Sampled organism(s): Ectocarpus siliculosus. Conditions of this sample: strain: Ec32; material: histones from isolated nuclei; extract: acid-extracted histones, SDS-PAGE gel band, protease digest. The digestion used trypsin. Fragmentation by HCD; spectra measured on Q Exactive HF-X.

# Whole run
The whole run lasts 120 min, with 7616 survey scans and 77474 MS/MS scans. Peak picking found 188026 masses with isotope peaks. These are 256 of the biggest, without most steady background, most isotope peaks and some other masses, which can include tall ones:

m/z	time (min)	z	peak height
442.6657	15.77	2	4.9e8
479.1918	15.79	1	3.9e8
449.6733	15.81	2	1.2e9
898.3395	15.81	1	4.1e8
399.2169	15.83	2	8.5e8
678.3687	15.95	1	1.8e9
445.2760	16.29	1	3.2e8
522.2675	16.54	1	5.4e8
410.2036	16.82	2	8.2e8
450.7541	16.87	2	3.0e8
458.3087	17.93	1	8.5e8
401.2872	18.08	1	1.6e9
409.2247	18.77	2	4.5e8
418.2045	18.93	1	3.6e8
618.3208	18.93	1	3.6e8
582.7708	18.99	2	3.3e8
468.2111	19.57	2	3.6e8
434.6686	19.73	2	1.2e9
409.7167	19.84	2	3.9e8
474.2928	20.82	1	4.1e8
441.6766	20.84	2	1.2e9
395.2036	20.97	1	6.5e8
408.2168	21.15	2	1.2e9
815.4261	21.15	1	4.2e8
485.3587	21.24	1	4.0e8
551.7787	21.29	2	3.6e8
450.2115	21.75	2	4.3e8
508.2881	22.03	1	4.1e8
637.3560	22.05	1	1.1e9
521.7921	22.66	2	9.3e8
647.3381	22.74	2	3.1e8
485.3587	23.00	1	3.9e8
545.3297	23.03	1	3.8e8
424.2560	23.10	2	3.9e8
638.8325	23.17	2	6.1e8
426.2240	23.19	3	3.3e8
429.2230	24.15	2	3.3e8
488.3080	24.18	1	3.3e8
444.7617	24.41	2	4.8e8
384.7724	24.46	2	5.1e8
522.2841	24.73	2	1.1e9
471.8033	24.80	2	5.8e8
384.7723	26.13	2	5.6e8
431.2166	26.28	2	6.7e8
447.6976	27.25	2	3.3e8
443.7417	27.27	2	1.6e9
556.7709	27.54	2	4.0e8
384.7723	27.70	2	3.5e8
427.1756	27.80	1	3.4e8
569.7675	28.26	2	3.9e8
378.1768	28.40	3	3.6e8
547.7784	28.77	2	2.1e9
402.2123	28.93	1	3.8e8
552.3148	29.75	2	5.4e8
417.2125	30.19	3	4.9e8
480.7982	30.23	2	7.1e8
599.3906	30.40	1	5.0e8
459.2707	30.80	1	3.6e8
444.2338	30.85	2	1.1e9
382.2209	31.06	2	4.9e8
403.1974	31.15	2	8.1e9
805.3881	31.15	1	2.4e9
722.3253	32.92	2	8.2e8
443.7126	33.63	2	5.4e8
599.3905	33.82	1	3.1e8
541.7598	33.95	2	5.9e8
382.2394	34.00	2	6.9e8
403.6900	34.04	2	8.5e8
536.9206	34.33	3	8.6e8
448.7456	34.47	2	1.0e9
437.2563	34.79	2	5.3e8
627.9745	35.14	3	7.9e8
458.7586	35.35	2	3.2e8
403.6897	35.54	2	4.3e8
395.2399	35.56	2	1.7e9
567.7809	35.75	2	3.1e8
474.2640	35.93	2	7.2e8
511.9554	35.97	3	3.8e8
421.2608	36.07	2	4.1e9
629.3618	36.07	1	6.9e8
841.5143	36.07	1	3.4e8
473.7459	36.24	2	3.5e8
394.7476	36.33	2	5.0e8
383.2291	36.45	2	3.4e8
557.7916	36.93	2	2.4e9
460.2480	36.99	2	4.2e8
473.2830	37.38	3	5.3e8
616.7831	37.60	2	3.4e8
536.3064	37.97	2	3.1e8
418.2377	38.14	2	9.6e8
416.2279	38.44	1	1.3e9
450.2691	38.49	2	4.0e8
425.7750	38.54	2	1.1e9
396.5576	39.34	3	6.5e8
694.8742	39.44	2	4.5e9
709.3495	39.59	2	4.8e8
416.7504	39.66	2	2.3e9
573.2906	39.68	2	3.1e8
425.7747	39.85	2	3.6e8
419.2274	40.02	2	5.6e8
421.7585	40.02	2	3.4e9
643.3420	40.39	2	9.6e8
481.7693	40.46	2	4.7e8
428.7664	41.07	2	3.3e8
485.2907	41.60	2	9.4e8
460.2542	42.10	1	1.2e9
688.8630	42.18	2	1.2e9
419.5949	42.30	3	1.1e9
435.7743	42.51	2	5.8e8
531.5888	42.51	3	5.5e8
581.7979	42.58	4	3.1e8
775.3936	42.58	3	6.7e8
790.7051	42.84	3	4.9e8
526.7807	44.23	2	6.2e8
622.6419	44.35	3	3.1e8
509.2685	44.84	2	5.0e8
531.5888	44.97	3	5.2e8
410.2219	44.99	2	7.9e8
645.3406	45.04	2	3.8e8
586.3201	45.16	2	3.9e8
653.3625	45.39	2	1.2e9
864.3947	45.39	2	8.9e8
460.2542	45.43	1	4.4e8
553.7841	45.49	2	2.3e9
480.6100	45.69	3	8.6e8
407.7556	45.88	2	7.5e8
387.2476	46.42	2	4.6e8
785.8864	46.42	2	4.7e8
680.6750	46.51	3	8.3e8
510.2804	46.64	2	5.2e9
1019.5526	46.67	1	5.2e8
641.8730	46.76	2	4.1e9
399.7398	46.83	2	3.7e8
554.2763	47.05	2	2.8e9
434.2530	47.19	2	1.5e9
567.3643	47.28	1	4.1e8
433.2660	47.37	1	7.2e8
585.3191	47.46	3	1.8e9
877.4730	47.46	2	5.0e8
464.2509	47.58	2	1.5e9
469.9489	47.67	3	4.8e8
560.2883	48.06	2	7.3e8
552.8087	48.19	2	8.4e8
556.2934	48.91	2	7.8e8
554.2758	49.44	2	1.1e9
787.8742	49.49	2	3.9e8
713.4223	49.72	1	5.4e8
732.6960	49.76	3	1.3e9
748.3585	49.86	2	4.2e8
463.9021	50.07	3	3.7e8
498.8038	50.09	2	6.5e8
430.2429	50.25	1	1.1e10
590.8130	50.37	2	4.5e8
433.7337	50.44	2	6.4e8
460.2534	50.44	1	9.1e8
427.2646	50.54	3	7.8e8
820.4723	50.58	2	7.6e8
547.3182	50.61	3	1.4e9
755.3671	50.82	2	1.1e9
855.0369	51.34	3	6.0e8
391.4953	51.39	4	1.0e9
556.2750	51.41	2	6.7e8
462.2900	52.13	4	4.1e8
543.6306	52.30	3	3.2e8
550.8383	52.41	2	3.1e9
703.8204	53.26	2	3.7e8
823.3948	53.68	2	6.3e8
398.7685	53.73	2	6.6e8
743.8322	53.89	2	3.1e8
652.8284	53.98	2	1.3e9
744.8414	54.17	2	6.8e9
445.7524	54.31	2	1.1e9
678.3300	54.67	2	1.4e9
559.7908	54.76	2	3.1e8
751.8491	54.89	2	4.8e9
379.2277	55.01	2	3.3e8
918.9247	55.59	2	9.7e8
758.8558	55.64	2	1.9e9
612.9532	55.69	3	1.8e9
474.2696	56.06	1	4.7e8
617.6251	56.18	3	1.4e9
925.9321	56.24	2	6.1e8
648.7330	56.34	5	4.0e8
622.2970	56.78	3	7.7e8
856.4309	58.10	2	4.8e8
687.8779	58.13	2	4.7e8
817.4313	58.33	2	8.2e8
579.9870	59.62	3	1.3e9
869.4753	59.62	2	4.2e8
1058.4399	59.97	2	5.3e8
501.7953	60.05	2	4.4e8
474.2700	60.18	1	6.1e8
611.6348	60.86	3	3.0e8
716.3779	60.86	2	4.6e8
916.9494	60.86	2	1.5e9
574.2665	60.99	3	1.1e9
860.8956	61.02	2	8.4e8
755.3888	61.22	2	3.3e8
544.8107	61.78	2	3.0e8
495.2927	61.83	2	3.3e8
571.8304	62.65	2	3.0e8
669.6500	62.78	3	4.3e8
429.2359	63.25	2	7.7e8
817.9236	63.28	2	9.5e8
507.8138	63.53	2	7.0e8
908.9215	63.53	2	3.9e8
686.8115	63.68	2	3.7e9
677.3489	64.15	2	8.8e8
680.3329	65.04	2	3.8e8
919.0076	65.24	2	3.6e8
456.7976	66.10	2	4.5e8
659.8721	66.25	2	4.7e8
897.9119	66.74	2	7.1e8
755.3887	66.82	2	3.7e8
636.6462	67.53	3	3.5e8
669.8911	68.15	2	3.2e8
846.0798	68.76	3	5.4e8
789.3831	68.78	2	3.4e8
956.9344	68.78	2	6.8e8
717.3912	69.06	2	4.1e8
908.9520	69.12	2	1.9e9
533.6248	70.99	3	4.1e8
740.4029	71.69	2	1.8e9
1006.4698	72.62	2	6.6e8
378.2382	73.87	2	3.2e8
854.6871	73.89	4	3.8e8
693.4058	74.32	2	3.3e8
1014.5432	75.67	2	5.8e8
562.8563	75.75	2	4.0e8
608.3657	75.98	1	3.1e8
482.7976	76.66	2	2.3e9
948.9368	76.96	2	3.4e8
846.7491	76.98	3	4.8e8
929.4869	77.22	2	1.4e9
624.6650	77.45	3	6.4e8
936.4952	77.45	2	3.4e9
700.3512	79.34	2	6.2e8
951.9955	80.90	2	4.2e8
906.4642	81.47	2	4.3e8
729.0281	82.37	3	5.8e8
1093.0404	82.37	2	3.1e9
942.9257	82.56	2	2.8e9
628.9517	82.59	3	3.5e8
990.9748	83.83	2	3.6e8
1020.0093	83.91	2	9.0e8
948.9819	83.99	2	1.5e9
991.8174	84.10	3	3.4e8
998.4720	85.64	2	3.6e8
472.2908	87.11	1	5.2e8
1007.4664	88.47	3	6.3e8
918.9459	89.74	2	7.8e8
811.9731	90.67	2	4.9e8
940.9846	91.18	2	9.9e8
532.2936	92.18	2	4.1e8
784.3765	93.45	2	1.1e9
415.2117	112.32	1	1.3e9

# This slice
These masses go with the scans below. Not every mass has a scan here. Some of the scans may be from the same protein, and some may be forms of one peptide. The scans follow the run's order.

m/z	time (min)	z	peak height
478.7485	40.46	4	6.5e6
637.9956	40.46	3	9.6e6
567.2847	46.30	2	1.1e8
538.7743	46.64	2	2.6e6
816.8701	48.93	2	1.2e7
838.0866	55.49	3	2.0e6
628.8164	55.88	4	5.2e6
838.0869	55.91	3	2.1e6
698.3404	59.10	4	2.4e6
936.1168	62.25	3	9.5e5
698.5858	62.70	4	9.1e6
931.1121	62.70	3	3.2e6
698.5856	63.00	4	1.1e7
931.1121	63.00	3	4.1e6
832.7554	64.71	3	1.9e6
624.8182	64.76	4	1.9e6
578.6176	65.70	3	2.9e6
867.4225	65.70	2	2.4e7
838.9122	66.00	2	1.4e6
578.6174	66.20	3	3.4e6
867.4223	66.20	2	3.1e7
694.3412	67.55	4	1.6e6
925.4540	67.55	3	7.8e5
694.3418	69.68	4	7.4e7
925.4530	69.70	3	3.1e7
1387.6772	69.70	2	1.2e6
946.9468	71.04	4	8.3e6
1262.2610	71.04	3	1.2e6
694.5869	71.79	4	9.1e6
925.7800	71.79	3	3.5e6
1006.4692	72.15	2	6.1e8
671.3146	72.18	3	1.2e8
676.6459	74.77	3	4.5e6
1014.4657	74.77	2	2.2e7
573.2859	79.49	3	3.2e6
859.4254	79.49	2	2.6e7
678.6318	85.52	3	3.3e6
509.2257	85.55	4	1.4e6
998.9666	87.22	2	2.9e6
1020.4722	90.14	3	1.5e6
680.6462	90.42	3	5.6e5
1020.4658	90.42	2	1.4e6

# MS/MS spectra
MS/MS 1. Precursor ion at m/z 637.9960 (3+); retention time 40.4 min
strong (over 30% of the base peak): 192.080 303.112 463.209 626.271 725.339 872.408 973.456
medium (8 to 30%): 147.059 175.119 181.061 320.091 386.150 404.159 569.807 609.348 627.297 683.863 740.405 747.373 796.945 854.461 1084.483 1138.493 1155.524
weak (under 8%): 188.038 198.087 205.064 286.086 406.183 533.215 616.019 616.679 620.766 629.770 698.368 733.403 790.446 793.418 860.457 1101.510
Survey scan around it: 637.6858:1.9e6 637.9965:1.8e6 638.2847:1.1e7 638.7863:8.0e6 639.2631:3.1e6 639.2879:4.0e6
Interpretation: GM(ox)DLILDGQRVPTSHTR (0.90)
From: Glyceraldehyde-3-phosphate dehydrogenase (GAP, D7FSU9)
Peaks accounted for:
175.119: y1
205.064: b2
320.091: b3
569.807: y10 2+
683.863: y12 2+
740.405: y13 2+
796.945: y14 2+
854.461: y15 2+

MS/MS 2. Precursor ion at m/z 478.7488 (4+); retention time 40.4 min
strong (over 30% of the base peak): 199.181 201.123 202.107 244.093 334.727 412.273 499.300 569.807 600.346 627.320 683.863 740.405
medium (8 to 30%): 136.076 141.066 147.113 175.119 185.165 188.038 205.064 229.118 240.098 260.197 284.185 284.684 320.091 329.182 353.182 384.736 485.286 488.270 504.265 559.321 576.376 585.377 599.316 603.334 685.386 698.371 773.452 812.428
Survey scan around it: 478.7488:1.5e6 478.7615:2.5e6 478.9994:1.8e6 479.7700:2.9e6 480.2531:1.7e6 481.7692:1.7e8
Same neutral mass as scan 1, in a different charge state and at about the same time. Shared peaks include that scan's b2, b3, y1, y10 2+, y12 2+ and y13 2+.
Interpretation: GM(ox)DLILDGQRVPTSHTR (0.99)
From: Glyceraldehyde-3-phosphate dehydrogenase (GAP, D7FSU9)
Peaks accounted for:
141.066: b2-CH4SO
175.119: y1
205.064: b2
320.091: b3
569.807: y10 2+
627.320: y11 2+
683.863: y12 2+
740.405: y13 2+

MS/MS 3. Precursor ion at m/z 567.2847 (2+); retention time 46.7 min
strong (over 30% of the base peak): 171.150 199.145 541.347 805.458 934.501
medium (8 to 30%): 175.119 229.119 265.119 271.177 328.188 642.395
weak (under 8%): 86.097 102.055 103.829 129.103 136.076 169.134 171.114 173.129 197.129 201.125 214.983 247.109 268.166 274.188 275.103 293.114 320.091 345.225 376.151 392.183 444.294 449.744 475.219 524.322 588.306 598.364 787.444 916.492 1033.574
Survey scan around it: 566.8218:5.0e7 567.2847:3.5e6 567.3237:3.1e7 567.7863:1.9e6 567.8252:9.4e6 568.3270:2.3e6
Interpretation: GM(ox)DLILDGQR (0.40)
From: Glyceraldehyde-3-phosphate dehydrogenase (GAP, D7FSU9), if the peptide is right
Peaks accounted for:
86.097: L/I immonium
175.119: y1
320.091: b3
475.219: y4
588.306: y5

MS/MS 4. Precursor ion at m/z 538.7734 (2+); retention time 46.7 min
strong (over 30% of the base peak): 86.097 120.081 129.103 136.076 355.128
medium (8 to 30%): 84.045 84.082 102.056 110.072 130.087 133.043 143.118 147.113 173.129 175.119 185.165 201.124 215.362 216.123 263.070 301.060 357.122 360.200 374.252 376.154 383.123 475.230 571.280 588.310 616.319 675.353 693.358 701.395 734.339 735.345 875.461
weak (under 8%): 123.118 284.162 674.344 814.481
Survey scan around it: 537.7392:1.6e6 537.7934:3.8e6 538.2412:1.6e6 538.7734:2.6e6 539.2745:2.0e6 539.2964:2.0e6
Interpretation: M(ox)DLILDGQR (0.99)
From: Glyceraldehyde-3-phosphate dehydrogenase (GAP, D7FSU9)
Peaks accounted for:
84.045: Q-NH3 immonium
86.097: L/I immonium
175.119: y1
263.070: b2
360.200: y3
376.154: b3
475.230: y4
571.280: y5-NH3
588.310: y5
701.395: y6
814.481: y7

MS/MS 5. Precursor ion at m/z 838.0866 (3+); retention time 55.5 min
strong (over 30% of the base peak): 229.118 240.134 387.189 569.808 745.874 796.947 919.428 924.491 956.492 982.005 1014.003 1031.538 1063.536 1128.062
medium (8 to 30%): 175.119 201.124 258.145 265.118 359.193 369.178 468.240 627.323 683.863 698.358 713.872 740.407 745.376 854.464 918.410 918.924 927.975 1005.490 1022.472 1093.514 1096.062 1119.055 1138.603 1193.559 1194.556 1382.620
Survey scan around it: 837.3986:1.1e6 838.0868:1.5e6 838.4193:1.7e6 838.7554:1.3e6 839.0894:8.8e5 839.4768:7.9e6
Against scan 1, the neutral mass is about 600.27 Da heavier. Shared peaks include that scan's y1, y10 2+, y12 2+, y13 2+, y14 2+ and y15 2+.
Interpretation: GTVEVDGM(ox)DLILDGQRVPTSHTR (0.99)
From: Glyceraldehyde-3-phosphate dehydrogenase (GAP, D7FSU9)
Peaks accounted for:
175.119: y1
201.124: internal-TV
229.118: internal-VE
240.134: b3-H2O
258.145: b3
359.193: a4
369.178: b4-H2O
387.189: b4
468.240: b5-H2O
569.808: y10 2+
627.323: y11 2+
683.863: y12 2+
698.358: y6
740.407: y13 2+
796.947: y14 2+
854.464: y15 2+
927.975: y16 2+
982.005: y18-CH4SO 2+
1005.490: y18-NH3 2+
1014.003: y18 2+
1031.538: y19-CH4SO 2+
1063.536: y19 2+
1096.062: y20-CH4SO 2+
1119.055: b21 2+
1128.062: y20 2+
1138.603: y10

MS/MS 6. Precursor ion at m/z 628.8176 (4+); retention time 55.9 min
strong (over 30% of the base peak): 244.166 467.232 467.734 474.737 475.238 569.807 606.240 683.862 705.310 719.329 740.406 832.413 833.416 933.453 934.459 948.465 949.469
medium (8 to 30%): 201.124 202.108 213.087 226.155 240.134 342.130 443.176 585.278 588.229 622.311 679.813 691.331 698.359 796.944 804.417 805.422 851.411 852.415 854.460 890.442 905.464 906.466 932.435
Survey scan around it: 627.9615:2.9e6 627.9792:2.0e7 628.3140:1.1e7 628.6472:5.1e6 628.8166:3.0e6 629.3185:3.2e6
The same neutral mass as scan 5, in a different charge state and at about the same time. Shared peaks include scan 5's y6, y10 2+, y12 2+, y13 2+, y14 2+ and y15 2+.
Interpretation: GTVEVDGM(ox)DLILDGQRVPTSHTR (0.90)
From: Glyceraldehyde-3-phosphate dehydrogenase (GAP, D7FSU9)
Peaks accounted for:
240.134: b3-H2O
569.807: y10 2+
683.862: y12 2+
698.359: y6
740.406: y13 2+
796.944: y14 2+
854.460: y15 2+

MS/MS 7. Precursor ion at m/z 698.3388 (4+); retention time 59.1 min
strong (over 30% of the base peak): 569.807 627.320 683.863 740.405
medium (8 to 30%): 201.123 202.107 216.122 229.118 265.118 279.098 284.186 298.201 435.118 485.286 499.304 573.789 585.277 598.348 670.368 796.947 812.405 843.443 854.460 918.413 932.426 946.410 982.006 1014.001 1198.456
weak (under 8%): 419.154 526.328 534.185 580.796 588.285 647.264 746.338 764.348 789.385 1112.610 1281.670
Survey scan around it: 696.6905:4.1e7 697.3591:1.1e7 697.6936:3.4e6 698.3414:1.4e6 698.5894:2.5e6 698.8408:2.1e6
Against scan 6, this peptide measures about 278.08 Da heavier. Recurring here: that scan's y10 2+, y12 2+, y13 2+, y14 2+ and y15 2+.
Interpretation: YDGTVEVDGM(ox)DLILDGQRVPTSHTR (0.90)
From: Glyceraldehyde-3-phosphate dehydrogenase (GAP, D7FSU9)
Peaks accounted for:
201.123: internal-TV
229.118: internal-VE
279.098: b2
419.154: b4-H2O
435.118: internal-DGM(ox)D
569.807: y10 2+
627.320: y11 2+
647.264: b6-H2O
683.863: y12 2+
740.405: y13 2+
746.338: b7-H2O
764.348: b7
796.947: y14 2+
854.460: y15 2+
982.006: y18-CH4SO 2+
1014.001: y18 2+
1198.456: b11

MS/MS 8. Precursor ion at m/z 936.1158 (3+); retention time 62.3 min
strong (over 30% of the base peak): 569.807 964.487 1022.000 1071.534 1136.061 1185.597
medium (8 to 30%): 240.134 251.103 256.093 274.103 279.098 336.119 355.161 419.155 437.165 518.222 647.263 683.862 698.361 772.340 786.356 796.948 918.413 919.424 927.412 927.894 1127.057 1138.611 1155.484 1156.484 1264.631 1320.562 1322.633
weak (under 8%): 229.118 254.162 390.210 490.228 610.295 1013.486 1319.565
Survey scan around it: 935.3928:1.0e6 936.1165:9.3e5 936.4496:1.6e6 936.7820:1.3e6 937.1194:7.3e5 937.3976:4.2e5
Interpretation: YDGTVEVDGM(diox)DLILDGQRVPTSHTR (0.40)
From: Glyceraldehyde-3-phosphate dehydrogenase (GAP, D7FSU9), if the peptide is right
Peaks accounted for:
229.118: internal-VE
251.103: a2
256.093: internal-DGT-H2O
274.103: internal-DGT
279.098: b2
336.119: b3
390.210: y7-H2O 2+
419.155: b4-H2O
437.165: b4
518.222: b5-H2O
569.807: y10 2+
647.263: b6-H2O
683.862: y12 2+
698.361: y6
796.948: y14 2+
964.487: y17 2+
1013.486: y18-NH3 2+
1022.000: y18 2+
1071.534: y19 2+
1127.057: y20-H2O 2+
1136.061: y20 2+
1138.611: y10
1185.597: y21 2+
1264.631: y23 2+

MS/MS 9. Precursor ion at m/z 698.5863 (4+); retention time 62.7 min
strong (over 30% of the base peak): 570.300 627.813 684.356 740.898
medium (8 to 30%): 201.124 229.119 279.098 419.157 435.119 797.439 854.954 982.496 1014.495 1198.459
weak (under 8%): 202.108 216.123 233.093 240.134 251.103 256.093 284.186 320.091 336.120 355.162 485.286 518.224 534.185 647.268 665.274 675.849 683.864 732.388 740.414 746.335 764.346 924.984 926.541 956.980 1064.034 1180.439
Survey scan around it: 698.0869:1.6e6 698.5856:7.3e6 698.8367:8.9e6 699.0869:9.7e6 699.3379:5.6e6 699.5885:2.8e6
Interpretation: YDGTVEVDGM(ox)DLILDGQ(deam)RVPTSHTR (0.35)
From: Glyceraldehyde-3-phosphate dehydrogenase (GAP, D7FSU9), if the peptide is right
Peaks accounted for:
201.124: internal-TV
229.119: internal-VE
251.103: a2
279.098: b2
320.091: internal-DGM(ox)
336.120: b3
419.157: b4-H2O
435.119: internal-DGM(ox)D
518.224: b5-H2O
570.300: y10 2+
627.813: y11 2+
647.268: b6-H2O
665.274: b6
684.356: y12 2+
732.388: y13-NH3 2+
740.898: y13 2+
746.335: b7-H2O
764.346: b7
854.954: y15 2+
924.984: y17-CH4SO 2+
956.980: y17 2+
982.496: y18-CH4SO 2+
1014.495: y18 2+
1064.034: y19 2+
1180.439: b11-H2O
1198.459: b11

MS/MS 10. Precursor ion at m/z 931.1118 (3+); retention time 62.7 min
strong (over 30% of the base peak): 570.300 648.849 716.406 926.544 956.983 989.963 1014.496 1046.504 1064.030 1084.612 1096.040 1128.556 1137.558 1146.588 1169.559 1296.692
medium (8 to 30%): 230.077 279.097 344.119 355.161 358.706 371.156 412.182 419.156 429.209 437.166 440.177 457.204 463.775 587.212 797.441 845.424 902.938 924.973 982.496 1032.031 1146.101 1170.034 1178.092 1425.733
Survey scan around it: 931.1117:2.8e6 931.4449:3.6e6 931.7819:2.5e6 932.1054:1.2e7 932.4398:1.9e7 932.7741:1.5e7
Interpretation: YDGTVEVDGM(ox)DLILDGQ(deam)RVPTSHTR (0.30)
From: Glyceraldehyde-3-phosphate dehydrogenase (GAP, D7FSU9), if the peptide is right
Peaks accounted for:
279.097: b2
419.156: b4-H2O
437.166: b4
570.300: y10 2+
956.983: y17 2+
982.496: y18-CH4SO 2+
1014.496: y18 2+
1032.031: y19-CH4SO 2+
1064.030: y19 2+
1128.556: y20 2+
1178.092: y21 2+

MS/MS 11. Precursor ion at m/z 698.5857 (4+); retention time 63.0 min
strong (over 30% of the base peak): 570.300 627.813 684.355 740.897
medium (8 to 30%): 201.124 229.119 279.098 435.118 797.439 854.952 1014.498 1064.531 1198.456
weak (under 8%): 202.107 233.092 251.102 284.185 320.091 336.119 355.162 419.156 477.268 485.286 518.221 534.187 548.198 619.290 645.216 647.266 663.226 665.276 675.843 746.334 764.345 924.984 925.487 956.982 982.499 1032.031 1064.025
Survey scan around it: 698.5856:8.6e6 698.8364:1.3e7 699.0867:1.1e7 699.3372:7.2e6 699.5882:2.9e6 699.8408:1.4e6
Relative to scan 7, the neutral mass is about 0.99 Da heavier. Shared peaks include scan 7's b2, b7 and b11. Moved by the same mass, divided by the ion's charge: that scan's y10 2+ to 570.300, y11 2+ to 627.813, y12 2+ to 684.355, y13 2+ to 740.897, y15 2+ to 854.952.
Interpretation: YDGTVEVDGM(ox)DLILDGQ(deam)RVPTSHTR (0.70)
From: Glyceraldehyde-3-phosphate dehydrogenase (GAP, D7FSU9), if the peptide is right
Peaks accounted for:
201.124: internal-TV
229.119: internal-VE
251.102: a2
279.098: b2
320.091: internal-DGM(ox)
336.119: b3
419.156: b4-H2O
435.118: internal-DGM(ox)D
477.268: y8 2+
518.221: b5-H2O
570.300: y10 2+
627.813: y11 2+
647.266: b6-H2O
665.276: b6
675.843: y12-NH3 2+
684.355: y12 2+
740.897: y13 2+
746.334: b7-H2O
764.345: b7
854.952: y15 2+
924.984: y17-CH4SO 2+
925.487: y17-CH4SO 2+ iso1
956.982: y17 2+
982.499: y18-CH4SO 2+
1014.498: y18 2+
1032.031: y19-CH4SO 2+
1064.025: y19 2+
1064.531: y19 2+ iso1
1198.456: b11

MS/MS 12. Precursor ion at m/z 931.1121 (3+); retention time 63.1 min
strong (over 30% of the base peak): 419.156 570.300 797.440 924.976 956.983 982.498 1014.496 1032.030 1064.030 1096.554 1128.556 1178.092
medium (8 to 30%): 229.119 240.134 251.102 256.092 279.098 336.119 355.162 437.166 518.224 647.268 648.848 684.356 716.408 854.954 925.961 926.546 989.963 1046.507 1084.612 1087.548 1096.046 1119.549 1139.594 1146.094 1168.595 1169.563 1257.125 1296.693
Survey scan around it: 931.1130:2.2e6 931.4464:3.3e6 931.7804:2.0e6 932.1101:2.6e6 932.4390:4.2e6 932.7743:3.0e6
Interpretation: YDGTVEVDGM(ox)DLILDGQ(deam)RVPTSHTR (0.30)
From: Glyceraldehyde-3-phosphate dehydrogenase (GAP, D7FSU9), if the peptide is right
Peaks accounted for:
229.119: internal-VE
251.102: a2
279.098: b2
336.119: b3
419.156: b4-H2O
437.166: b4
518.224: b5-H2O
570.300: y10 2+
647.268: b6-H2O
684.356: y12 2+
854.954: y15 2+
956.983: y17 2+
982.498: y18-CH4SO 2+
1014.496: y18 2+
1032.030: y19-CH4SO 2+
1064.030: y19 2+
1096.554: y20-CH4SO 2+
1119.549: y20-H2O 2+
1128.556: y20 2+
1139.594: y10
1146.094: y21-CH4SO 2+
1169.563: y21-NH3 2+
1178.092: y21 2+
1257.125: y23 2+

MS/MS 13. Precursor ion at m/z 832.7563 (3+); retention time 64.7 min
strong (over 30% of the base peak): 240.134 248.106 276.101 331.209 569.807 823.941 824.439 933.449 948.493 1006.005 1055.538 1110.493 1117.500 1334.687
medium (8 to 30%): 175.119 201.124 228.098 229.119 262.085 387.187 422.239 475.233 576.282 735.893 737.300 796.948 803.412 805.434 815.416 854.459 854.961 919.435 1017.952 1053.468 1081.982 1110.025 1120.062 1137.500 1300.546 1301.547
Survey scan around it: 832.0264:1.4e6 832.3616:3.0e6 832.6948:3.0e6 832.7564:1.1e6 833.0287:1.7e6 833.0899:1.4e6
Against scan 5, this peptide measures about 15.99 Da lighter. Shared peaks include scan 5's b4, y1, y10 2+, y14 2+ and y15 2+. Shifted by that mass, divided by the ion's charge: that scan's y18 2+ to 1006.005, y19 2+ to 1055.538, y20 2+ to 1120.062.
Interpretation: GTVEVDGMDLILDGQRVPTSHTR (0.90)
From: Glyceraldehyde-3-phosphate dehydrogenase (GAP, D7FSU9)
Peaks accounted for:
175.119: y1
240.134: b3-H2O
387.187: b4
569.807: y10 2+
796.948: y14 2+
854.459: y15 2+
854.961: y15 2+ iso1
1006.005: y18 2+
1055.538: y19 2+
1120.062: y20 2+

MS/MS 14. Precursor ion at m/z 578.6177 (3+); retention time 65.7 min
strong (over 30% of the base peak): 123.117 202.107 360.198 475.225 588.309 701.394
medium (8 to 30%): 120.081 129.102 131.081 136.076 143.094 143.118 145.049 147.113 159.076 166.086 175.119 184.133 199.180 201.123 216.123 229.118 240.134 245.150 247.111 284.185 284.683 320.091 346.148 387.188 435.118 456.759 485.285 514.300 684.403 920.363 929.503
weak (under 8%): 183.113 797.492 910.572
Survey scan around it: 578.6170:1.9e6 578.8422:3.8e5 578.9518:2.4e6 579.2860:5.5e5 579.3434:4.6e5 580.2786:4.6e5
Compared with scan 4, this peptide measures about 657.30 Da heavier. Shared peaks include scan 4's y1, y3, y4, y5 and y6. Shifted by that mass: scan 4's b2 to 920.363 (b9 here).
Interpretation: GTVEVDGM(ox)DLILDGQR (0.99)
From: Glyceraldehyde-3-phosphate dehydrogenase (GAP, D7FSU9)
Peaks accounted for:
131.081: a2
159.076: b2
175.119: y1
183.113: internal-TV-H2O
201.123: internal-TV
229.118: internal-VE
240.134: b3-H2O
320.091: internal-DGM(ox)
360.198: y3
387.188: b4
435.118: internal-DGM(ox)D
475.225: y4
588.309: y5
701.394: y6
920.363: b9
929.503: y8

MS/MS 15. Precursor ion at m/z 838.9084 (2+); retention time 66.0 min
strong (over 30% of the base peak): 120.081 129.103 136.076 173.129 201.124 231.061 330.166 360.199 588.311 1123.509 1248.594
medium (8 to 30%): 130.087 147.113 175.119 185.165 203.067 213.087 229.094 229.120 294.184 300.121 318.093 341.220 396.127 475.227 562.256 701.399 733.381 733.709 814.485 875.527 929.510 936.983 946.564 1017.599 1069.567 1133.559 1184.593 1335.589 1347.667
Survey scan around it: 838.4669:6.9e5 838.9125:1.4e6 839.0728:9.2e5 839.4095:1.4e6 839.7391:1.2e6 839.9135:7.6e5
Against scan 14, the neutral mass is about 57.03 Da lighter. Shared peaks include that scan's y1, y3, y4, y5, y6 and y8. Moved by the same mass: scan 14's b4 to 330.166 (b3 here).
Interpretation: TVEVDGM(ox)DLILDGQR (0.99)
From: Glyceraldehyde-3-phosphate dehydrogenase (GAP, D7FSU9)
Peaks accounted for:
173.129: a2
175.119: y1
201.124: b2
229.120: internal-VE
330.166: b3
360.199: y3
475.227: y4
588.311: y5
701.399: y6
814.485: y7
929.510: y8
1069.567: y10-CH4SO
1133.559: y10
1184.593: b11-H2O
1248.594: y11
1347.667: y12

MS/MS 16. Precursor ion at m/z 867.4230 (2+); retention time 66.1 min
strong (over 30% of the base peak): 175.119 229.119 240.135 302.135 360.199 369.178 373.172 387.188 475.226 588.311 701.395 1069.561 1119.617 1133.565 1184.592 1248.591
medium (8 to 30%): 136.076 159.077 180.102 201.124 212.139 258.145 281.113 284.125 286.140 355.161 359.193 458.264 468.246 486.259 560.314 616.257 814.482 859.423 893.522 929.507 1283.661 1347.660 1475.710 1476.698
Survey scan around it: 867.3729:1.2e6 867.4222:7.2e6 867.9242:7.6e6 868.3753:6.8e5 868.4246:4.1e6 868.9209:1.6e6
The same neutral mass as scan 14, at another charge and at about the same time. Recurring here: that scan's b2, b4, y1, y3, y4, y5, y6 and y8.
Interpretation: GTVEVDGM(ox)DLILDGQR (0.99)
From: Glyceraldehyde-3-phosphate dehydrogenase (GAP, D7FSU9)
Peaks accounted for:
159.077: b2
175.119: y1
201.124: internal-TV
229.119: internal-VE
240.135: b3-H2O
258.145: b3
286.140: internal-LDG
359.193: a4
360.199: y3
369.178: b4-H2O
387.188: b4
458.264: a5
468.246: b5-H2O
475.226: y4
486.259: b5
588.311: y5
701.395: y6
814.482: y7
929.507: y8
1069.561: y10-CH4SO
1133.565: y10
1184.592: y11-CH4SO
1248.591: y11
1283.661: y12-CH4SO
1347.660: y12
1476.698: y13

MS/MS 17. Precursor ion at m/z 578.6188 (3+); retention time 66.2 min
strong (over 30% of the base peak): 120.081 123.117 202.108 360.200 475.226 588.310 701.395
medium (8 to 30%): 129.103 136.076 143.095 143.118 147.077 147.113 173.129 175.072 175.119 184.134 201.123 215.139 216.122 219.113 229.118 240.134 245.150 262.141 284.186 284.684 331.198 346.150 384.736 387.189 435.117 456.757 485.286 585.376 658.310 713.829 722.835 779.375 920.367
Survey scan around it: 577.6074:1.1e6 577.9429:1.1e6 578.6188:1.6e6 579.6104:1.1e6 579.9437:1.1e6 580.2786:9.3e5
The same neutral mass as scan 16, at another charge and at about the same time. Recurring here: that scan's b4, y1, y3, y4, y5 and y6.
Interpretation: GTVEVDGM(ox)DLILDGQR (0.99)
From: Glyceraldehyde-3-phosphate dehydrogenase (GAP, D7FSU9)
Peaks accounted for:
175.119: y1
240.134: b3-H2O
360.200: y3
387.189: b4
435.117: internal-DGM(ox)D
475.226: y4
588.310: y5
658.310: b7
701.395: y6
920.367: b9

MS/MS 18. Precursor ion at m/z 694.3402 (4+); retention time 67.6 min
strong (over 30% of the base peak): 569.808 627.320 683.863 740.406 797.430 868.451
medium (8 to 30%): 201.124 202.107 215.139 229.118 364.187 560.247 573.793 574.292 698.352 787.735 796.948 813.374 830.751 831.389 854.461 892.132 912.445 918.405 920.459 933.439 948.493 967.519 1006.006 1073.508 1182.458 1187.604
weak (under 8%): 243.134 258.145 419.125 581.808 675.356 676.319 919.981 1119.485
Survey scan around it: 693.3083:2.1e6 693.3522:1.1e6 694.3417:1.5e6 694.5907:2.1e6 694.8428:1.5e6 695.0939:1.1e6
Against scan 7, this peptide measures about 15.99 Da lighter. The peaks in common include that scan's y10 2+, y11 2+, y12 2+, y13 2+, y14 2+ and y15 2+. Moved by the same mass, divided by the ion's charge: scan 7's b11 to 1182.458, y18 2+ to 1006.006.
Interpretation: YDGTVEVDGMDLILDGQRVPTSHTR (0.90)
From: Glyceraldehyde-3-phosphate dehydrogenase (GAP, D7FSU9)
Peaks accounted for:
201.124: internal-TV
229.118: internal-VE
258.145: internal-GTV
419.125: internal-DGMD
569.808: y10 2+
627.320: y11 2+
675.356: y12-NH3 2+
683.863: y12 2+
698.352: y6
740.406: y13 2+
796.948: y14 2+
797.430: y7
854.461: y15 2+
919.981: y16 2+
948.493: y17 2+
1006.006: y18 2+
1182.458: b11

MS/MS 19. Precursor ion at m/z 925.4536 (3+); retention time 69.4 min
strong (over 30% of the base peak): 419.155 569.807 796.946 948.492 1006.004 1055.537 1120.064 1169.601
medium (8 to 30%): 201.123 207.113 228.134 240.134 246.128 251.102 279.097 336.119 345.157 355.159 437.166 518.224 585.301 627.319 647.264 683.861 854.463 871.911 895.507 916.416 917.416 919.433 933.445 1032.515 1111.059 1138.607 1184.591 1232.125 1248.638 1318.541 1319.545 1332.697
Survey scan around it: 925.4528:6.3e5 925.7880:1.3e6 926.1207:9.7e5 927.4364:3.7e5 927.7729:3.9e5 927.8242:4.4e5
Same neutral mass as scan 18, at another charge, but 2 min later. The peaks in common include that scan's y10 2+, y11 2+, y12 2+, y14 2+, y15 2+, y17 2+ and y18 2+.
Interpretation: YDGTVEVDGMDLILDGQRVPTSHTR (0.99)
From: Glyceraldehyde-3-phosphate dehydrogenase (GAP, D7FSU9)
Peaks accounted for:
201.123: internal-TV
251.102: a2
279.097: b2
336.119: b3
419.155: b4-H2O
437.166: b4
518.224: b5-H2O
569.807: y10 2+
627.319: y11 2+
647.264: b6-H2O
683.861: y12 2+
796.946: y14 2+
854.463: y15 2+
948.492: y17 2+
1006.004: y18 2+
1055.537: y19 2+
1111.059: y20-H2O 2+
1120.064: y20 2+
1138.607: y10
1169.601: y21 2+
1248.638: y23 2+

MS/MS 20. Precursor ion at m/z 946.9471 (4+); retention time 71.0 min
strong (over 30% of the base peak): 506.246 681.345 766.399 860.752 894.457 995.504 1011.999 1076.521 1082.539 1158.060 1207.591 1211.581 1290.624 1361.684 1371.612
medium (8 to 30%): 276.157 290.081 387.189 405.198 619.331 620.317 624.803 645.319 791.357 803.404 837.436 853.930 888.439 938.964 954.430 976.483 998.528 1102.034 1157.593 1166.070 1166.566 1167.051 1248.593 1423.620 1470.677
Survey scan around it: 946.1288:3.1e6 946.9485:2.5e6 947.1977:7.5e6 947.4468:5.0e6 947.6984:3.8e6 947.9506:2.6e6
Interpretation: VPTSHTRNPEEIPFTSTGAEYVC(cam)ESTGAFLTEEK (0.99)
From: Glyceraldehyde-3-phosphate dehydrogenase (GAP, D7FSU9)
Peaks accounted for:
276.157: y2
290.081: internal-C(cam)E
387.189: y3-H2O
405.198: y3
506.246: y4
619.331: y5
624.803: b11 2+
681.345: b12 2+
766.399: y6
803.404: b14 2+
837.436: y7
853.930: b15 2+
888.439: b16-H2O 2+
894.457: y8
938.964: b17-H2O 2+
976.483: b18 2+
995.504: y9
1011.999: b19 2+
1076.521: b20 2+
1082.539: y10
1158.060: b21 2+
1207.591: b22 2+
1211.581: y11
1248.593: b11
1361.684: b12
1371.612: y12
1470.677: y13

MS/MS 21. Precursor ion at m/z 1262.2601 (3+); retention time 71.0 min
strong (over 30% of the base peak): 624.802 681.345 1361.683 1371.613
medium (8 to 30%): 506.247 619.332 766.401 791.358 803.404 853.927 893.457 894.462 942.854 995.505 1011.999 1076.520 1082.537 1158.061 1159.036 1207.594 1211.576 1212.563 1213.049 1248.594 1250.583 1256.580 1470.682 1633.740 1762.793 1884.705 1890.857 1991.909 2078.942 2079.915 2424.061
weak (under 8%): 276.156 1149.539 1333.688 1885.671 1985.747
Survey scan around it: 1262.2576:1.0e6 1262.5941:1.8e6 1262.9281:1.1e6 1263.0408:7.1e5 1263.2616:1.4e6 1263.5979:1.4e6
Same neutral mass as scan 20, at another charge and at about the same time. The peaks in common include scan 20's y5, y6, y8, y9, y10, y11, y12 and y13.
Interpretation: VPTSHTRNPEEIPFTSTGAEYVC(cam)ESTGAFLTEEK (0.99)
From: Glyceraldehyde-3-phosphate dehydrogenase (GAP, D7FSU9)
Peaks accounted for:
276.156: y2
506.247: y4
619.332: y5
624.802: b11 2+
681.345: b12 2+
766.401: y6
803.404: b14 2+
853.927: b15 2+
893.457: b8
894.462: y8
995.505: y9
1011.999: b19 2+
1076.520: b20 2+
1082.537: y10
1149.539: b21-NH3 2+
1158.061: b21 2+
1207.594: b22 2+
1211.576: y11
1212.563: y22 2+
1248.594: b11
1256.580: prec-NH3 3+
1333.688: a12
1361.683: b12
1371.613: y12
1470.682: y13
1633.740: y14
1762.793: y15
1890.857: y17
1991.909: y18
2078.942: y19
2424.061: y22

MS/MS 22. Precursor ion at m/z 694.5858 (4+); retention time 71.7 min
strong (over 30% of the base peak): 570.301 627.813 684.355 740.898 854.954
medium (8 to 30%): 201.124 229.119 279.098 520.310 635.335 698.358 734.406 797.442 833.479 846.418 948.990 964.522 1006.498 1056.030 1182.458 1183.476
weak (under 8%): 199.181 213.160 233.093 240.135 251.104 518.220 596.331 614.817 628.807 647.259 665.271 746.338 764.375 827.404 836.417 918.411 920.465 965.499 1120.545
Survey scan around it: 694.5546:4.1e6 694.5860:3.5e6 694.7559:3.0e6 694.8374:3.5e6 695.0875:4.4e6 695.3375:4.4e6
Relative to scan 19, this peptide measures about 0.98 Da heavier. Recurring here: scan 19's b2. Shifted by that mass, divided by the ion's charge: that scan's y10 2+ to 570.301, y11 2+ to 627.813, y12 2+ to 684.355, y15 2+ to 854.954, y17 2+ to 948.990.
Interpretation: YDGTVEVDGMDLILDGQ(deam)RVPTSHTR (0.95)
From: Glyceraldehyde-3-phosphate dehydrogenase (GAP, D7FSU9)
Peaks accounted for:
201.124: internal-TV
229.119: internal-VE
251.104: a2
279.098: b2
518.220: b5-H2O
570.301: y10 2+
627.813: y11 2+
665.271: b6
684.355: y12 2+
698.358: y6
740.898: y13 2+
746.338: b7-H2O
854.954: y15 2+
920.465: y16 2+
948.990: y17 2+
1006.498: y18 2+
1056.030: y19 2+
1120.545: y20 2+
1182.458: b11

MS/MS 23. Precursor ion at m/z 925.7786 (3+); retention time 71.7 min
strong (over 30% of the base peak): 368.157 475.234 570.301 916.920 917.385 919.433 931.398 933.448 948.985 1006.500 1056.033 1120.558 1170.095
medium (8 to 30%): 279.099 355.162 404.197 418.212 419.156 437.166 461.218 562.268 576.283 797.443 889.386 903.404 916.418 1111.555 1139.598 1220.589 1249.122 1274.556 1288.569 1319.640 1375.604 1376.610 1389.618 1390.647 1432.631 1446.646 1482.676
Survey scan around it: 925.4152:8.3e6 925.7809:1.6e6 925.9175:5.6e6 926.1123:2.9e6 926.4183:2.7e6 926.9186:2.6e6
The same neutral mass as scan 22, at another charge and at about the same time. Shared peaks include that scan's b2, y10 2+, y17 2+, y18 2+, y19 2+ and y20 2+.
Interpretation: YDGTVEVDGMDLILDGQ(deam)RVPTSHTR (0.80)
From: Glyceraldehyde-3-phosphate dehydrogenase (GAP, D7FSU9), if the peptide is right
Peaks accounted for:
279.099: b2
419.156: b4-H2O
437.166: b4
570.301: y10 2+
797.443: y14 2+
948.985: y17 2+
1006.500: y18 2+
1056.033: y19 2+
1111.555: y20-H2O 2+
1120.558: y20 2+
1139.598: y10
1170.095: y21 2+
1249.122: y23 2+

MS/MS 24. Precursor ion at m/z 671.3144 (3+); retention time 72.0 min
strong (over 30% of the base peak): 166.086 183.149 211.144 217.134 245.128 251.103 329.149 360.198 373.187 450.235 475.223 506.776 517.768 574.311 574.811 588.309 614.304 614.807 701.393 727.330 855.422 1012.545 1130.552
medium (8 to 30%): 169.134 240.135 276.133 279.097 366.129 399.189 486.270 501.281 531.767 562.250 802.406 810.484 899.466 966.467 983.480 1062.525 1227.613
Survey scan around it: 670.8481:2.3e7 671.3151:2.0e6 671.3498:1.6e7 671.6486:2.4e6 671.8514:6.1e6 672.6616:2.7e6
Against scan 17, this peptide measures about 278.09 Da heavier. The peaks in common include scan 17's y3, y4, y5 and y6.
Interpretation: YDGTVEVDGM(ox)DLILDGQR (0.90)
From: Glyceraldehyde-3-phosphate dehydrogenase (GAP, D7FSU9)
Peaks accounted for:
251.103: a2
279.097: b2
360.198: y3
475.223: y4
588.309: y5
701.393: y6
1012.545: y9-CH4SO

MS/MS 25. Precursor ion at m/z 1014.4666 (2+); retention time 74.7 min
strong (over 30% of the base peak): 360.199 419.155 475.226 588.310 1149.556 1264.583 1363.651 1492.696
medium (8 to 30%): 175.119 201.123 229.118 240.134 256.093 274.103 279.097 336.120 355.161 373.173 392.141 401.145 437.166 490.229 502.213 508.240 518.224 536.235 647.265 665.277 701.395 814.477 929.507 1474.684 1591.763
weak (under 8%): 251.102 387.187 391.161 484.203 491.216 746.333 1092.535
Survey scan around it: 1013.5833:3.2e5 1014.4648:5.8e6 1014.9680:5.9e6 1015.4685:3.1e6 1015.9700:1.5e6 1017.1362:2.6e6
Relative to scan 24, this peptide measures about 16.00 Da heavier. Shared peaks include scan 24's b2, y3, y4, y5 and y6.
Interpretation: YDGTVEVDGM(diox)DLILDGQR (0.90)
From: Glyceraldehyde-3-phosphate dehydrogenase (GAP, D7FSU9)
Peaks accounted for:
175.119: y1
201.123: internal-TV
229.118: internal-VE
251.102: a2
256.093: internal-DGT-H2O
274.103: internal-DGT
279.097: b2
336.120: b3
360.199: y3
373.173: internal-DGTV
387.187: internal-GTVE
419.155: b4-H2O
437.166: b4
475.226: y4
508.240: a5
518.224: b5-H2O
536.235: b5
588.310: y5
647.265: b6-H2O
665.277: b6
701.395: y6
746.333: b7-H2O
814.477: y7
929.507: y8
1092.535: y9
1149.556: y10
1264.583: y11
1363.651: y12
1474.684: y13-H2O
1492.696: y13
1591.763: y14

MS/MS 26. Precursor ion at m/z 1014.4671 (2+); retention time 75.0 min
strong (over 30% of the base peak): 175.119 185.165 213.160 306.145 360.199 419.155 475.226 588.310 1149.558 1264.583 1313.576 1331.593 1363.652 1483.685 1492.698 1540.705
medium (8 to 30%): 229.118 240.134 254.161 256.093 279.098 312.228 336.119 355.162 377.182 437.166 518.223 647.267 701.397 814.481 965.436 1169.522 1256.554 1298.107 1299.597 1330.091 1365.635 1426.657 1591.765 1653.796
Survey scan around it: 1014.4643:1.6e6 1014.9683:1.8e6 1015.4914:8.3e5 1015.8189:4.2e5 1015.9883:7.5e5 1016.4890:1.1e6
Same precursor as scan 25 and at about the same time. Shared peaks include that scan's y5, y6, y7, y10, y11, y12, y13 and y14.
Interpretation: YDGTVEVDGM(diox)DLILDGQR (0.85)
From: Glyceraldehyde-3-phosphate dehydrogenase (GAP, D7FSU9)
Peaks accounted for:
175.119: y1
229.118: internal-VE
279.098: b2
336.119: b3
360.199: y3
419.155: b4-H2O
437.166: b4
475.226: y4
518.223: b5-H2O
588.310: y5
647.267: b6-H2O
701.397: y6
814.481: y7
1149.558: y10
1264.583: y11
1363.652: y12
1492.698: y13
1591.765: y14

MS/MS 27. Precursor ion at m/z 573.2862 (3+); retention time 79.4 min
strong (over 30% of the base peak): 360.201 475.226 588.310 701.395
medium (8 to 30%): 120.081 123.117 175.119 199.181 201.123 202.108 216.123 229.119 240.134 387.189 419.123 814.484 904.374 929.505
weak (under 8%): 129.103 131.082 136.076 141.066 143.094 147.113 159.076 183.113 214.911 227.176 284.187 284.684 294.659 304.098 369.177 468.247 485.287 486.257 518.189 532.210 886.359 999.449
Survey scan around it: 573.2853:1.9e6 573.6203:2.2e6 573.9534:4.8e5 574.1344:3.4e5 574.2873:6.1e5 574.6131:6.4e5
Against scan 14, the neutral mass is about 15.99 Da lighter. Shared peaks include scan 14's b2, b4, y1, y3, y4, y5, y6 and y8. Moved by the same mass: scan 14's b9 to 904.374.
Interpretation: GTVEVDGMDLILDGQR (0.99)
From: Glyceraldehyde-3-phosphate dehydrogenase (GAP, D7FSU9)
Peaks accounted for:
131.082: a2
141.066: b2-H2O
159.076: b2
175.119: y1
183.113: internal-TV-H2O
199.181: internal-LI-CO
201.123: internal-TV
227.176: internal-LI
229.119: internal-VE
240.134: b3-H2O
294.659: y5 2+
304.098: internal-DGM
360.201: y3
369.177: b4-H2O
387.189: b4
419.123: internal-DGMD
468.247: b5-H2O
475.226: y4
486.257: b5
588.310: y5
701.395: y6
814.484: y7
886.359: b9-H2O
904.374: b9
929.505: y8
999.449: b10-H2O

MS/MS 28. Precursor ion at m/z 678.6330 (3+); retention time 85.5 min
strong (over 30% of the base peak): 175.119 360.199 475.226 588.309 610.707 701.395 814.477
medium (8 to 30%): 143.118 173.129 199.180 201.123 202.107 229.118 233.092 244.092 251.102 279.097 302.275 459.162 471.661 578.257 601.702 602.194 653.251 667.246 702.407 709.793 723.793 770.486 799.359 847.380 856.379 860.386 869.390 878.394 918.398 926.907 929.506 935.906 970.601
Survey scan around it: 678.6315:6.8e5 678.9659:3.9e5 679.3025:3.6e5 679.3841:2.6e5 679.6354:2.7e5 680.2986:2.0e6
Relative to scan 26, this peptide measures about 5.96 Da heavier. Shared peaks include that scan's b2, y1, y3, y4, y5, y6 and y7.
Interpretation: YDGTVEVDGMDLILDGQR and a calcium ion in place of two protons (+37.947 Da), position not fixed by the fragments (0.90)
From: Glyceraldehyde-3-phosphate dehydrogenase (GAP, D7FSU9)
Peaks accounted for:
173.129: internal-TV-CO
175.119: y1
201.123: internal-TV
229.118: internal-VE
251.102: a2
279.097: b2
360.199: y3
475.226: y4
588.309: y5
701.395: y6
799.359: y14 2+
814.477: y7
869.390: y16-H2O 2+
878.394: y16 2+
926.907: y17-H2O 2+
929.506: y8
935.906: y17 2+

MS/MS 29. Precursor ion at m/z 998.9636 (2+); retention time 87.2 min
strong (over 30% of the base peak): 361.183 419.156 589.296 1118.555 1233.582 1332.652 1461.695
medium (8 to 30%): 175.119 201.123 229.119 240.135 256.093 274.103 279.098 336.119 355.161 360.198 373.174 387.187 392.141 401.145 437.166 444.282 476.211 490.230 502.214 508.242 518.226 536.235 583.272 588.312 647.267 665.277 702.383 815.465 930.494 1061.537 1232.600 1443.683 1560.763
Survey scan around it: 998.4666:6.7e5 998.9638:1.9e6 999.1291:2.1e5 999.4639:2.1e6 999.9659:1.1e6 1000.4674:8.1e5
Compared with scan 25, the neutral mass is about 31.01 Da lighter. Recurring here: that scan's b2, b3, b4, b5, b6 and y1. Moved by the same mass: scan 25's y9 to 1061.537, y10 to 1118.555, y11 to 1233.582, y12 to 1332.652, y13 to 1461.695.
Interpretation: YDGTVEVDGMDLILDGQ(deam)R (0.95)
From: Glyceraldehyde-3-phosphate dehydrogenase (GAP, D7FSU9)
Peaks accounted for:
175.119: y1
201.123: internal-TV
229.119: internal-VE
256.093: internal-DGT-H2O
274.103: internal-DGT
279.098: b2
336.119: b3
361.183: y3
373.174: internal-DGTV
387.187: internal-GTVE
419.156: b4-H2O
437.166: b4
476.211: y4
508.242: a5
518.226: b5-H2O
536.235: b5
589.296: y5
647.267: b6-H2O
665.277: b6
702.383: y6
815.465: y7
930.494: y8
1061.537: y9
1118.555: y10
1233.582: y11
1332.652: y12
1443.683: y13-H2O
1461.695: y13
1560.763: y14

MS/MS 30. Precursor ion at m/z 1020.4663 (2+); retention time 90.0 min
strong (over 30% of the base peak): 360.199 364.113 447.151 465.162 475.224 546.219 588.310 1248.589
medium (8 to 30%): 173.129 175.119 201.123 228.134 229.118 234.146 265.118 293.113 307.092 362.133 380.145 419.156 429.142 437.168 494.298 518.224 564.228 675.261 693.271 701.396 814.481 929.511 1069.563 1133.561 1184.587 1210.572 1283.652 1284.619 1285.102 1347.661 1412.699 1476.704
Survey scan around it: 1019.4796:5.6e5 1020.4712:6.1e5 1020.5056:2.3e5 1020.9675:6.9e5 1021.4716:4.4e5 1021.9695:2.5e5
Relative to scan 24, the neutral mass is about 28.00 Da heavier. The peaks in common include scan 24's y3, y4, y5 and y6. Moved by the same mass: that scan's b2 to 307.092.
Interpretation: (fo)-YDGTVEVDGM(ox)DLILDGQR (0.90)
From: Glyceraldehyde-3-phosphate dehydrogenase (GAP, D7FSU9)
Peaks accounted for:
173.129: internal-TV-CO
175.119: y1
201.123: internal-TV
229.118: internal-VE
307.092: b2
360.199: y3
364.113: b3
437.168: a4
447.151: b4-H2O
465.162: b4
475.224: y4
546.219: b5-H2O
564.228: b5
588.310: y5
675.261: b6-H2O
693.271: b6
701.396: y6
814.481: y7
929.511: y8
1069.563: y10-CH4SO
1133.561: y10
1184.587: y11-CH4SO
1248.589: y11
1283.652: y12-CH4SO
1347.661: y12
1412.699: y13-CH4SO
1476.704: y13

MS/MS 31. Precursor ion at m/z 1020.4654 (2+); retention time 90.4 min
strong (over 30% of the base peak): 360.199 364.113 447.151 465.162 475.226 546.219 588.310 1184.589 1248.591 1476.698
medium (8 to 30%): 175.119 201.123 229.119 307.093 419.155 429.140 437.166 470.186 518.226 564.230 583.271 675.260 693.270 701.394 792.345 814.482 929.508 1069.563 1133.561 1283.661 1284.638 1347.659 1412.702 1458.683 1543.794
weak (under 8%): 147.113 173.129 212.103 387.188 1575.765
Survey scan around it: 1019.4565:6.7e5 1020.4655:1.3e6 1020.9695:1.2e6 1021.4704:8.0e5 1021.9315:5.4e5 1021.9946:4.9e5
Same precursor as scan 30 and at about the same time. The peaks in common include scan 30's y5, y6, y7, y8, y10, y11, y12 and y13.
Interpretation: (fo)-YDGTVEVDGM(ox)DLILDGQR (0.90)
From: Glyceraldehyde-3-phosphate dehydrogenase (GAP, D7FSU9)
Peaks accounted for:
173.129: internal-TV-CO
175.119: y1
201.123: internal-TV
229.119: internal-VE
307.093: b2
360.199: y3
364.113: b3
387.188: internal-GTVE
437.166: a4
447.151: b4-H2O
465.162: b4
475.226: y4
546.219: b5-H2O
564.230: b5
588.310: y5
675.260: b6-H2O
693.270: b6
701.394: y6
792.345: b7
814.482: y7
929.508: y8
1069.563: y10-CH4SO
1133.561: y10
1184.589: y11-CH4SO
1248.591: y11
1283.661: y12-CH4SO
1347.659: y12
1412.702: y13-CH4SO
1458.683: y13-H2O
1476.698: y13
1575.765: y14

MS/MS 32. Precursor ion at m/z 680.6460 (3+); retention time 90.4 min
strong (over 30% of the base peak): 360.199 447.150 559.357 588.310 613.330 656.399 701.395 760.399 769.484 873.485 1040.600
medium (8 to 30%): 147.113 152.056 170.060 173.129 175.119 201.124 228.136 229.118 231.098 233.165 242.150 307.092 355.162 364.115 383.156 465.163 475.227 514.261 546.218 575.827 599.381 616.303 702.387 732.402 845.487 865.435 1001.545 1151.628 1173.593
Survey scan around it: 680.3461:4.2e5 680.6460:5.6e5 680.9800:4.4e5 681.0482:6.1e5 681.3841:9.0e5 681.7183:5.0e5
Interpretation: (fo)-YDGTVEVDGM(ox)DLILDGQR (0.40)
From: Glyceraldehyde-3-phosphate dehydrogenase (GAP, D7FSU9), if the peptide is right
Peaks accounted for:
175.119: y1
307.092: b2
360.199: y3
364.115: b3
447.150: b4-H2O
465.163: b4
475.227: y4
546.218: b5-H2O
588.310: y5
701.395: y6

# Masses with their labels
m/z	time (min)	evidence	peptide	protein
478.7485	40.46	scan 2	GM(ox)DLILDGQRVPTSHTR	GAP
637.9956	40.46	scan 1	GM(ox)DLILDGQRVPTSHTR	GAP
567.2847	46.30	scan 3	GM(ox)DLILDGQR (only a guess)	GAP, if the peptide is right
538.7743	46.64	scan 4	M(ox)DLILDGQR	GAP
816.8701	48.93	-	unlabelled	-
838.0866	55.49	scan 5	GTVEVDGM(ox)DLILDGQRVPTSHTR	GAP
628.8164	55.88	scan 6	GTVEVDGM(ox)DLILDGQRVPTSHTR	GAP
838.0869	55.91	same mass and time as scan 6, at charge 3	GTVEVDGM(ox)DLILDGQRVPTSHTR	GAP
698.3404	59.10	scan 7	YDGTVEVDGM(ox)DLILDGQRVPTSHTR	GAP
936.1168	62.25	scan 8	YDGTVEVDGM(diox)DLILDGQRVPTSHTR (only a guess)	GAP, if the peptide is right
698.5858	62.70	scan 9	YDGTVEVDGM(ox)DLILDGQ(deam)RVPTSHTR (only a guess)	GAP, if the peptide is right
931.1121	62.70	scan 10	YDGTVEVDGM(ox)DLILDGQ(deam)RVPTSHTR (only a guess)	GAP, if the peptide is right
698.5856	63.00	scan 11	YDGTVEVDGM(ox)DLILDGQ(deam)RVPTSHTR (uncertain)	GAP, if the peptide is right
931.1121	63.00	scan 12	YDGTVEVDGM(ox)DLILDGQ(deam)RVPTSHTR (only a guess)	GAP, if the peptide is right
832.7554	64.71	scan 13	GTVEVDGMDLILDGQRVPTSHTR	GAP
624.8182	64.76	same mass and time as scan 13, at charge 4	GTVEVDGMDLILDGQRVPTSHTR	GAP
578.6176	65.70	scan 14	GTVEVDGM(ox)DLILDGQR	GAP
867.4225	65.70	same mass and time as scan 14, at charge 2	GTVEVDGM(ox)DLILDGQR	GAP
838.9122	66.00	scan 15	TVEVDGM(ox)DLILDGQR	GAP
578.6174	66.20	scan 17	GTVEVDGM(ox)DLILDGQR	GAP
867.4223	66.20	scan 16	GTVEVDGM(ox)DLILDGQR	GAP
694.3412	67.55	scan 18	YDGTVEVDGMDLILDGQRVPTSHTR	GAP
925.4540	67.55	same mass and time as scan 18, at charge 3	YDGTVEVDGMDLILDGQRVPTSHTR	GAP
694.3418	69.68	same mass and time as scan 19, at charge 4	YDGTVEVDGMDLILDGQRVPTSHTR	GAP
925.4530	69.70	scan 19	YDGTVEVDGMDLILDGQRVPTSHTR	GAP
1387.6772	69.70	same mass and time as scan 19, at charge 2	YDGTVEVDGMDLILDGQRVPTSHTR	GAP
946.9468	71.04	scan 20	VPTSHTRNPEEIPFTSTGAEYVC(cam)ESTGAFLTEEK	GAP
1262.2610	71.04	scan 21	VPTSHTRNPEEIPFTSTGAEYVC(cam)ESTGAFLTEEK	GAP
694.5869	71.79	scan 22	YDGTVEVDGMDLILDGQ(deam)RVPTSHTR	GAP
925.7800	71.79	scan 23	YDGTVEVDGMDLILDGQ(deam)RVPTSHTR (uncertain)	GAP, if the peptide is right
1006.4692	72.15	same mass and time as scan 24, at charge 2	YDGTVEVDGM(ox)DLILDGQR	GAP
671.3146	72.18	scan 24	YDGTVEVDGM(ox)DLILDGQR	GAP
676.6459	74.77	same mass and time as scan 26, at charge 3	YDGTVEVDGM(diox)DLILDGQR	GAP
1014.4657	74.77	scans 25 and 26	YDGTVEVDGM(diox)DLILDGQR	GAP
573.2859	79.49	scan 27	GTVEVDGMDLILDGQR	GAP
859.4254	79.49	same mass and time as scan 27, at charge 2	GTVEVDGMDLILDGQR	GAP
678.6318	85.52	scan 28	YDGTVEVDGMDLILDGQR + a calcium ion in place of two protons (+37.947 Da) (site open)	GAP
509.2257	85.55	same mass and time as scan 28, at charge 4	YDGTVEVDGMDLILDGQR, carrying a calcium ion in place of two protons (+37.947 Da) at an undetermined site	GAP
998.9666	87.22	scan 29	YDGTVEVDGMDLILDGQ(deam)R	GAP
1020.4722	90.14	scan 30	(fo)-YDGTVEVDGM(ox)DLILDGQR	GAP
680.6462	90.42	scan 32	(fo)-YDGTVEVDGM(ox)DLILDGQR (only a guess)	GAP, if the peptide is right
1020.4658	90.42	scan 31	(fo)-YDGTVEVDGM(ox)DLILDGQR	GAP

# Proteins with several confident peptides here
- Scans 1, 2, 4, 5, 6, 7, 13, 14, 15, 16, 17, 18, 19, 20, 21, 22, 24, 25, 26, 27, 28, 29, 30 and 31: 8 peptides of Glyceraldehyde-3-phosphate dehydrogenase (GAP, D7FSU9). These scans cover residues 97-148 of its 385 residues. Scans 3, 8, 9, 10, 11, 12, 23 and 32 may belong here too.